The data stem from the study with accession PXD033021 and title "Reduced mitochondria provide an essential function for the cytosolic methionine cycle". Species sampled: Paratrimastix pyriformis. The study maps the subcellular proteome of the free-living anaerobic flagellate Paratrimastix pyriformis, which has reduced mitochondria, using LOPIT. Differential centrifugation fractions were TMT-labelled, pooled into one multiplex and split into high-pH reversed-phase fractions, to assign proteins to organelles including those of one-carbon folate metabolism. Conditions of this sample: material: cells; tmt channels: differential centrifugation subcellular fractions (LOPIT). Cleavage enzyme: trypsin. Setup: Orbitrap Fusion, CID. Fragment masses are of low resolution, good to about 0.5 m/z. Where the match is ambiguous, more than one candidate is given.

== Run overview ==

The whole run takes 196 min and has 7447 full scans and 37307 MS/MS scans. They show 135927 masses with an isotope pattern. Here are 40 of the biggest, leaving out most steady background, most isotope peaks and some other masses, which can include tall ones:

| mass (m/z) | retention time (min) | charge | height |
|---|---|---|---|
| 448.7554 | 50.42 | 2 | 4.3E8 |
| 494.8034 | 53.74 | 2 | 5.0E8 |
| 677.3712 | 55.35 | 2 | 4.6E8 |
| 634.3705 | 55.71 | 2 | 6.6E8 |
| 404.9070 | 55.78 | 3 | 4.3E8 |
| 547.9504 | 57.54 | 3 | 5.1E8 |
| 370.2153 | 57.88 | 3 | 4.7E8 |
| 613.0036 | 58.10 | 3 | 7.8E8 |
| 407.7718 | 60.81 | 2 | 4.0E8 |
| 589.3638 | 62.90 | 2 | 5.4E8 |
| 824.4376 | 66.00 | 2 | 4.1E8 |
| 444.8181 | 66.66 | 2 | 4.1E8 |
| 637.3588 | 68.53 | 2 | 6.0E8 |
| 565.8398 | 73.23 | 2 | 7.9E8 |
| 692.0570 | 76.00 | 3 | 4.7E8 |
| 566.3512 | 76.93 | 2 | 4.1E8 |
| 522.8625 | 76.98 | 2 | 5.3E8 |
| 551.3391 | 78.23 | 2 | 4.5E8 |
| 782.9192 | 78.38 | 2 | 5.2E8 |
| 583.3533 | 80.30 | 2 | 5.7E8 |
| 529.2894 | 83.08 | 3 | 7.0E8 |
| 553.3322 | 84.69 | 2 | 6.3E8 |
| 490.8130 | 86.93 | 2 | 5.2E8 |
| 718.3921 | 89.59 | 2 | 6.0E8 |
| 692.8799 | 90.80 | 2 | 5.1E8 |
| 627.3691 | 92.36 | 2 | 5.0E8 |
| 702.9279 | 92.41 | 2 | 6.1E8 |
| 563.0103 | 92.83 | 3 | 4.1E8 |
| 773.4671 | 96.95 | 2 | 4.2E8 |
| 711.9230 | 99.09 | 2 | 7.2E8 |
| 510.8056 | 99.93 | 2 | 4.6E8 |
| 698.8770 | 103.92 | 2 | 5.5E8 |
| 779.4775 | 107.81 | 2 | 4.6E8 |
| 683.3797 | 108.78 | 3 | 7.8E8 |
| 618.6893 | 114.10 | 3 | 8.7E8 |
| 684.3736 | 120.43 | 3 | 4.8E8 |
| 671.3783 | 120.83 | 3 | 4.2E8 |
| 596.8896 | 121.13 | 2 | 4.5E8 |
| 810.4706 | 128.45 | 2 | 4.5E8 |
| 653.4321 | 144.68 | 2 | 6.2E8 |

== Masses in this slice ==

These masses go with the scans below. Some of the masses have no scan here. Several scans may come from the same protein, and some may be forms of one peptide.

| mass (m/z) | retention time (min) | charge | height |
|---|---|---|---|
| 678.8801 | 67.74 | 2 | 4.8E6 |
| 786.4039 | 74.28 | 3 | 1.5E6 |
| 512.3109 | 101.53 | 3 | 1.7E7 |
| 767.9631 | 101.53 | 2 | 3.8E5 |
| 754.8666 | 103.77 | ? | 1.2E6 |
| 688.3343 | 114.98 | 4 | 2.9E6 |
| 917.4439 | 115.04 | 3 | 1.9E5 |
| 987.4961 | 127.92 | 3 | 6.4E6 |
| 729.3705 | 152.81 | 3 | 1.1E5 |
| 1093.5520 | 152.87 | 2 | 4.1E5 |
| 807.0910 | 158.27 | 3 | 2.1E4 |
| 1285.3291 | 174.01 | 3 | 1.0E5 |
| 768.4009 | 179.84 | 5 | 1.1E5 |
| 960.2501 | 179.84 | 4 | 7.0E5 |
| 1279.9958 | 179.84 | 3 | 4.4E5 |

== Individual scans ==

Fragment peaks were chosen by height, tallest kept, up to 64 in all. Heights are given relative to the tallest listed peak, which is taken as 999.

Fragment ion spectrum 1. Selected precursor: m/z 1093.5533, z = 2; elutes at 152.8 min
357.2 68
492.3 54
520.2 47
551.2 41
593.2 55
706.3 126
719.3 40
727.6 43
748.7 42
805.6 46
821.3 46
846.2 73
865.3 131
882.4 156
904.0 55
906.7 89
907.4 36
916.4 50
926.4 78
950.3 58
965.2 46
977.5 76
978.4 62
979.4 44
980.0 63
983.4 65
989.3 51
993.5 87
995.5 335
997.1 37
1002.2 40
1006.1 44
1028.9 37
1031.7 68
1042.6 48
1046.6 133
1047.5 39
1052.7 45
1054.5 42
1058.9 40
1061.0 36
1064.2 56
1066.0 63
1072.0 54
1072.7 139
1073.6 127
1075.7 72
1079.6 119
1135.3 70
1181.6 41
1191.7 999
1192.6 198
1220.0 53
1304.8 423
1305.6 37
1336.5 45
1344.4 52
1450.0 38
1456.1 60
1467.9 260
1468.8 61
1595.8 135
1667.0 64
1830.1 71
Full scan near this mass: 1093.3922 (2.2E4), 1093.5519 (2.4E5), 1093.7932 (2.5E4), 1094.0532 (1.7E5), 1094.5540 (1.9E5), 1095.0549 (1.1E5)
Fragment matches: {"593.2": "y(4)", "706.3": "y(5) +L", "805.6": "y(6) +V", "993.5": "y(8) +ST", "1191.7": "y(10) +TP", "1304.8": "y(11) +I", "1467.9": "y(12) +Y", "1595.8": "y(13) +Q", "1830.1": "y(15) +YA", "357.2": "b(3) +NEL", "520.2": "b(4) +Y", "719.3": "b(6) +AQ", "882.4": "b(7) +Y", "995.5": "b(8) +I", "1072.7": "y(9)-H2O", "865.3": "b(7)-NH3", "977.5": "b(8)-H2O", "1079.6": "b(9)-NH3", "906.7": "y(7) or y(15)-H2O^2+", "1192.6": "y(10) isotope", "1468.8": "y(12) isotope"}
Potential peptides: {"NELYAQYITPSTVLTWMR": 0.99}
Source protein: Phospholipase B-like (PAPYR_2975, A0ABQ8UNI6)

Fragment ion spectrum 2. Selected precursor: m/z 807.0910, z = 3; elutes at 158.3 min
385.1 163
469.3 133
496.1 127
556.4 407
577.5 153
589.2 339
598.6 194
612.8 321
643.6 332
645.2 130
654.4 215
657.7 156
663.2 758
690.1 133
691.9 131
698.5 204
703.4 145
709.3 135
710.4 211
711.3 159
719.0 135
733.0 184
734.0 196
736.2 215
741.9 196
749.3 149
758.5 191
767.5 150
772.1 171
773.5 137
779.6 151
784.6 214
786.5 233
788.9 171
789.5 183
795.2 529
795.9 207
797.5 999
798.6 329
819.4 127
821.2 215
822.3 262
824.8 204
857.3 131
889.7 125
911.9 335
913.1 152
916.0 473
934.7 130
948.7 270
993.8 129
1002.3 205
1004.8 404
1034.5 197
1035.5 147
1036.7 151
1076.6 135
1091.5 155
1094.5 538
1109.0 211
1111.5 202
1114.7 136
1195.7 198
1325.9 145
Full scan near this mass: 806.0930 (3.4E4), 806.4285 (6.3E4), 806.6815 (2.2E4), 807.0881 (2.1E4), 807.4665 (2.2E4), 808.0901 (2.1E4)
Fragment matches: {"496.1": "y(3) +W(+3.99)MR", "710.4": "y(5) +LT", "1094.5": "y(9)", "1195.7": "y(10) +T", "598.6": "y(10)^2+", "749.3": "b(4)", "948.7": "b(6) +AQ", "1111.5": "b(7) +Y", "556.4": "b(7)^2+", "663.2": "b(9)^2+ +IT", "911.9": "b(14)^2+"}
Potential peptides: {"(+229.16)-NELYAQYITPSTVLTW(+3.99)MR": 0.35}
Source protein: Phospholipase B-like (PAPYR_2975, A0ABQ8UNI6), if the peptide is right

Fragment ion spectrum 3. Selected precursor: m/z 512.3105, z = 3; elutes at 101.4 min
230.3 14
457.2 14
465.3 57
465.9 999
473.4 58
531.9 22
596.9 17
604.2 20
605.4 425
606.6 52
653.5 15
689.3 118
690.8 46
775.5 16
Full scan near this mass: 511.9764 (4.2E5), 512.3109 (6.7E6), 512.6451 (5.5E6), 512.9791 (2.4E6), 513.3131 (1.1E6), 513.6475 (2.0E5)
Fragment matches: {"473.4": "y(2) +PK(+229.16)", "465.9": "y(6)^2+", "605.4": "b(3) +(+229.16)-LFD", "775.5": "b(5) +IG", "531.9": "b(7)^2+ +MR"}
Potential peptides: {"(+229.16)-LFDIGMRPK(+229.16)": 0.99}
Source protein: Phospholipase B-like (PAPYR_2975, A0ABQ8UNI6)

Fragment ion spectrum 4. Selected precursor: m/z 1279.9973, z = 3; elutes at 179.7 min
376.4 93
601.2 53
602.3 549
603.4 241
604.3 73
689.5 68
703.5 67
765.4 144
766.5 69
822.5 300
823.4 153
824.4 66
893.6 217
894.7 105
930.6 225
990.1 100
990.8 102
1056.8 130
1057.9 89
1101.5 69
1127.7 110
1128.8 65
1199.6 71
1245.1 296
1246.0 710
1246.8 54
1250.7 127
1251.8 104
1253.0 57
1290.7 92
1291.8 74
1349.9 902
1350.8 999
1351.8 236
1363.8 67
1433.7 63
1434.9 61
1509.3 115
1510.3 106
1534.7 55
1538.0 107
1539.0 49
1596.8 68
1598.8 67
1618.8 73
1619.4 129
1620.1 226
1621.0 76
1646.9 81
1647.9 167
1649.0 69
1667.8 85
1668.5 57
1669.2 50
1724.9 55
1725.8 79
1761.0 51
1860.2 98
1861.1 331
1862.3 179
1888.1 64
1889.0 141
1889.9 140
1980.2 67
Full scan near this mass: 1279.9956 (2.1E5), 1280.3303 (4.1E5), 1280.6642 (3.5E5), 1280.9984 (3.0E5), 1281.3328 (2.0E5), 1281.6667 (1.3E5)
Fragment matches: {"376.4": "y(1) +K(+229.16)", "602.3": "y(3) +PE", "765.4": "y(4) +Y", "822.5": "y(5) +G", "893.6": "y(6) +A", "1056.8": "y(7) +Y", "1127.7": "y(8) +A", "1290.7": "y(9) +Y", "990.1": "y(15)^2+", "1245.1": "y(20)^2+", "703.5": "b(4)", "1250.7": "b(9)", "1349.9": "b(10) +V", "1646.9": "b(13) +PSI", "1761.0": "b(14) +N", "1860.2": "b(15) +V", "930.6": "b(15)^2+", "1667.8": "b(28)^2+", "603.4": "y(3) isotope", "766.5": "y(4) isotope", "823.4": "y(5) isotope", "894.7": "y(6) isotope", "1057.9": "y(7) isotope", "1128.8": "y(8) isotope", "1251.8": "b(9) isotope", "1291.8": "y(9) isotope"}
Potential peptides: {"(+229.16)-TQMLIDDGFVPSINVPSIYEVYAYAGYPEK(+229.16)": 0.90}
Source protein: Phospholipase B-like (PAPYR_2975, A0ABQ8UNI6)

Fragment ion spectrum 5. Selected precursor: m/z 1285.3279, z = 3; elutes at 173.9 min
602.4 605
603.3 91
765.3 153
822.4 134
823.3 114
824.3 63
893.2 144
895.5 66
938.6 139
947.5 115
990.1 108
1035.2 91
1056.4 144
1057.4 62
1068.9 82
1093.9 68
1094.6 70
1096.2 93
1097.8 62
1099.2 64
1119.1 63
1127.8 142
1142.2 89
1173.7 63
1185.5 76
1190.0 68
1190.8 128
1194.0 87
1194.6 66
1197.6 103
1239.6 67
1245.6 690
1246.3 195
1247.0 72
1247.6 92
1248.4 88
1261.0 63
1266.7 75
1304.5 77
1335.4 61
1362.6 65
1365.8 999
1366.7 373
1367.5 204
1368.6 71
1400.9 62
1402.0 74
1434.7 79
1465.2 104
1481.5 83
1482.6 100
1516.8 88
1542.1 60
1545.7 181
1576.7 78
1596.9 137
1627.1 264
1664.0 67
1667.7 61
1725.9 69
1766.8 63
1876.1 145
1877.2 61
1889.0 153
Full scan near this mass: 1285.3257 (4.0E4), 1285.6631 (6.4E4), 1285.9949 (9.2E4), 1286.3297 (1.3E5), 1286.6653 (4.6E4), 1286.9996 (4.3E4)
Compared with scan 4, the neutral mass is about 15.99 Da heavier. Recurring here: that scan's y(3), y(4), y(5), y(7), y(8), y(15)^2+ and y(20)^2+. Shifted by that mass, divided by the ion's charge: scan 4's b(9) to 1266.7, b(10) to 1365.8, b(15) to 1876.1, b(15)^2+ to 938.6.
Fragment matches: {"602.4": "y(3) +PEK(+229.16)", "765.3": "y(4) +Y", "822.4": "y(5) +G", "1056.4": "y(7) +YA", "1127.8": "y(8) +A", "990.1": "y(15)^2+", "1245.6": "y(20)^2+", "947.5": "b(6)", "1266.7": "b(9) +DGF", "1365.8": "b(10) +V", "1876.1": "b(15)", "938.6": "b(15)^2+", "1481.5": "b(24)^2+", "1516.8": "b(25)^2+ +A", "1545.7": "b(26)^2+ +G", "1627.1": "b(27)^2+ +Y", "1664.0": "y(12)-H2O", "1434.7": "a(11)", "603.3": "y(3) isotope", "1057.4": "y(7) isotope", "1366.7": "b(10) isotope", "1877.2": "b(15) isotope"}
Potential peptides: {"(+229.16)-TQM(+15.99)LIDDGFVPSINVPSIYEVYAYAGYPEK(+229.16)": 0.90}
Source protein: Phospholipase B-like (PAPYR_2975, A0ABQ8UNI6)

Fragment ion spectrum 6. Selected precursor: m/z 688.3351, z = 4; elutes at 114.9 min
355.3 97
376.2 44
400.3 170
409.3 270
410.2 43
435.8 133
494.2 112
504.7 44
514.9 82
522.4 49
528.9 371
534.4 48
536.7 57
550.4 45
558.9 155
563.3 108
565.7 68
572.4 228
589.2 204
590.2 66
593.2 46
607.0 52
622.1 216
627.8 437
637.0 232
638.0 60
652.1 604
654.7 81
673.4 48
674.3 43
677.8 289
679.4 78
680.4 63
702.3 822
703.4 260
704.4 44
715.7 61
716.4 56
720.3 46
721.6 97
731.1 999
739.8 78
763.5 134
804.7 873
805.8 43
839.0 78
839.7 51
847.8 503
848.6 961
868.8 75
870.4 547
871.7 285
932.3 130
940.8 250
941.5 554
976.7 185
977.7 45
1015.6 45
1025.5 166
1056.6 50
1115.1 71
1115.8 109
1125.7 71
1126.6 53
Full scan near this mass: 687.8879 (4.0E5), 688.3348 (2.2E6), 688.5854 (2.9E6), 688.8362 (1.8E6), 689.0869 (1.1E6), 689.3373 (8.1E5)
Fragment matches: {"409.3": "y(3) +PHR", "522.4": "y(4) +I", "593.2": "y(5) +A", "494.2": "y(9)^2+", "558.9": "y(10)^2+ +E", "652.1": "y(11)^2+ +W", "731.1": "y(13)^2+ +SA", "804.7": "y(14)^2+ +F", "847.8": "y(15)^2+ +S", "940.8": "y(16)^2+ +W", "627.8": "y(16)^3+", "976.7": "y(17)^2+ +A", "721.6": "y(19)^3+ +LP", "589.2": "b(3) +(+229.16)-DED", "702.3": "b(4) +L", "400.3": "b(5)^2+ +P", "870.4": "b(6) +A", "435.8": "b(6)^2+", "1056.6": "b(7) +W", "528.9": "b(7)^2+", "572.4": "b(8)^2+ +S", "1115.1": "b(18)^2+", "410.2": "y(3) isotope", "590.2": "b(3) isotope", "703.4": "b(4) isotope"}
Potential peptides: {"(+229.16)-DEDLPAWSFSAWEAEHGAIPHR": 0.99}
Source protein: Phospholipase B-like (PAPYR_2975, A0ABQ8UNI6)

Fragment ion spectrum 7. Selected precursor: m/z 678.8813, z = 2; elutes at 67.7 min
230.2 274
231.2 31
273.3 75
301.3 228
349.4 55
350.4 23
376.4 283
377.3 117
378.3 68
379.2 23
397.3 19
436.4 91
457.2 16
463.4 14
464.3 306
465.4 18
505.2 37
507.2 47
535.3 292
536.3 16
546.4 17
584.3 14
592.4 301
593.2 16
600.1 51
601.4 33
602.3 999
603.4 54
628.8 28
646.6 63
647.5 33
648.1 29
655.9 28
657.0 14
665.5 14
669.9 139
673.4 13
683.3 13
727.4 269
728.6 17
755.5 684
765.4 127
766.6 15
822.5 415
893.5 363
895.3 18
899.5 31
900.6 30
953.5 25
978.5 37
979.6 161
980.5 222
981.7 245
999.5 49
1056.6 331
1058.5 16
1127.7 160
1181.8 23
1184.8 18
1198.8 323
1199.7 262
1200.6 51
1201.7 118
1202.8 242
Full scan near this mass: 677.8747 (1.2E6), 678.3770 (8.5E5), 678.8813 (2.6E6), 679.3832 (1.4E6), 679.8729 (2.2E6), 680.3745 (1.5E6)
Against scan 4, the neutral mass is about 2481.22 Da lighter. Shared peaks include that scan's y(1), y(3), y(4), y(5), y(6) and y(7).
Fragment matches: {"376.4": "y(1) +K(+229.16)", "505.2": "y(2) +E", "602.3": "y(3) +P", "765.4": "y(4) +Y", "822.5": "y(5) +G", "893.5": "y(6) +A", "1056.6": "y(7) +Y", "301.3": "b(1) +(+229.16)-A", "464.3": "b(2) +Y", "535.3": "b(3) +A", "592.4": "b(4) +G", "755.5": "b(5) +Y", "981.7": "b(7) +PE", "273.3": "a(1)", "436.4": "a(2)", "507.2": "a(3)", "727.4": "a(5)", "953.5": "a(7)", "669.9": "precursor-H2O^2+", "465.4": "b(2) isotope", "536.3": "b(3) isotope", "593.2": "b(4) isotope", "603.4": "y(3) isotope", "766.6": "y(4) isotope"}
Potential peptides: {"(+229.16)-AYAGYPEK(+229.16)": 0.99}
Source protein: Phospholipase B-like (PAPYR_2975, A0ABQ8UNI6)

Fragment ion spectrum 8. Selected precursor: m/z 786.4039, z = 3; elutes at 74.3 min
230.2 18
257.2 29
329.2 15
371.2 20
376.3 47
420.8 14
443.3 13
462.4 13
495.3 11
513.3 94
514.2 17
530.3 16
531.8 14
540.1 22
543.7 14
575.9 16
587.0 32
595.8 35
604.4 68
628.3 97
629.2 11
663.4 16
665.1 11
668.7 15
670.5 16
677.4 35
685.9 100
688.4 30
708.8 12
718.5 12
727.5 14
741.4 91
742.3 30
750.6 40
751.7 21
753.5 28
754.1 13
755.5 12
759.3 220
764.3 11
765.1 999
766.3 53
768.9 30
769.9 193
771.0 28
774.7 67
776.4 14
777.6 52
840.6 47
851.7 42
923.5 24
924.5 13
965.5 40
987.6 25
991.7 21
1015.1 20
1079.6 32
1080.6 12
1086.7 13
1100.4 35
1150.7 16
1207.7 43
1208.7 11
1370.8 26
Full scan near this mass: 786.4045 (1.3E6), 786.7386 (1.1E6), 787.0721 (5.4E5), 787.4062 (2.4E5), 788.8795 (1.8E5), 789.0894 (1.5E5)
Fragment matches: {"376.3": "y(1) +K(+229.16)", "513.3": "y(2) +H", "257.2": "y(2)^2+", "628.3": "y(3) +D", "741.4": "y(4) +I", "840.6": "y(5) +V", "987.6": "y(6) +M(+15.99)", "688.4": "b(5)", "851.7": "b(6) +Y", "965.5": "b(7) +N", "1079.6": "b(8) +N", "1207.7": "b(9) +Q", "1370.8": "b(10) +Y", "685.9": "b(10)^2+", "759.3": "b(11)^2+ +M(+15.99)", "991.7": "b(15)^2+", "514.2": "y(2) isotope", "629.2": "y(3) isotope", "742.3": "y(4) isotope", "1080.6": "b(8) isotope", "1208.7": "b(9) isotope"}
Potential peptides: {"(+229.16)-VNSGTYNNQYM(+15.99)VIDHK(+229.16)": 0.99}
Source protein: Phospholipase B-like (PAPYR_2975, A0ABQ8UNI6)

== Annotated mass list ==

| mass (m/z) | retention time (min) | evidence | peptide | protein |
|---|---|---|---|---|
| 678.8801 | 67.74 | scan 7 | (+229.16)-AYAGYPEK(+229.16) | Phospholipase B-like (A0ABQ8UNI6) |
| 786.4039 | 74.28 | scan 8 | (+229.16)-VNSGTYNNQYM(+15.99)VIDHK(+229.16) | Phospholipase B-like (A0ABQ8UNI6) |
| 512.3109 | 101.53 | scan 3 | (+229.16)-LFDIGMRPK(+229.16) | Phospholipase B-like (A0ABQ8UNI6) |
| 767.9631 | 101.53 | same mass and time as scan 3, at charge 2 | (+229.16)-LFDIGMRPK(+229.16) | Phospholipase B-like (A0ABQ8UNI6) |
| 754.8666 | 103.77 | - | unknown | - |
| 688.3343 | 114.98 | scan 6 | (+229.16)-DEDLPAWSFSAWEAEHGAIPHR | Phospholipase B-like (A0ABQ8UNI6) |
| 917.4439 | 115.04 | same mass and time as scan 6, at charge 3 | (+229.16)-DEDLPAWSFSAWEAEHGAIPHR | Phospholipase B-like (A0ABQ8UNI6) |
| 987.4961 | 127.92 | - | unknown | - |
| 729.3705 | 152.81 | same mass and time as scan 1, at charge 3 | NELYAQYITPSTVLTWMR | Phospholipase B-like (A0ABQ8UNI6) |
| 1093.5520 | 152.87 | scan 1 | NELYAQYITPSTVLTWMR | Phospholipase B-like (A0ABQ8UNI6) |
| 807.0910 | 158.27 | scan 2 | (+229.16)-NELYAQYITPSTVLTW(+3.99)MR (only a guess) | Phospholipase B-like (A0ABQ8UNI6), if the peptide is right |
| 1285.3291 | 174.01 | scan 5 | (+229.16)-TQM(+15.99)LIDDGFVPSINVPSIYEVYAYAGYPEK(+229.16) | Phospholipase B-like (A0ABQ8UNI6) |
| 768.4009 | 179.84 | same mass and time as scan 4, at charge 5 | (+229.16)-TQMLIDDGFVPSINVPSIYEVYAYAGYPEK(+229.16) | Phospholipase B-like (A0ABQ8UNI6) |
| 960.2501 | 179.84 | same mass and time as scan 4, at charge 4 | (+229.16)-TQMLIDDGFVPSINVPSIYEVYAYAGYPEK(+229.16) | Phospholipase B-like (A0ABQ8UNI6) |
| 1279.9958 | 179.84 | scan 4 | (+229.16)-TQMLIDDGFVPSINVPSIYEVYAYAGYPEK(+229.16) | Phospholipase B-like (A0ABQ8UNI6) |

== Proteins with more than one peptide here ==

- Scans 1, 3, 4, 5, 6, 7 and 8: 6 peptides of Phospholipase B-like (PAPYR_2975, A0ABQ8UNI6). These scans cover residues 298-315, 336-360, 380-409 and 510-531 of its 619 residues. Scan 2 may belong here too.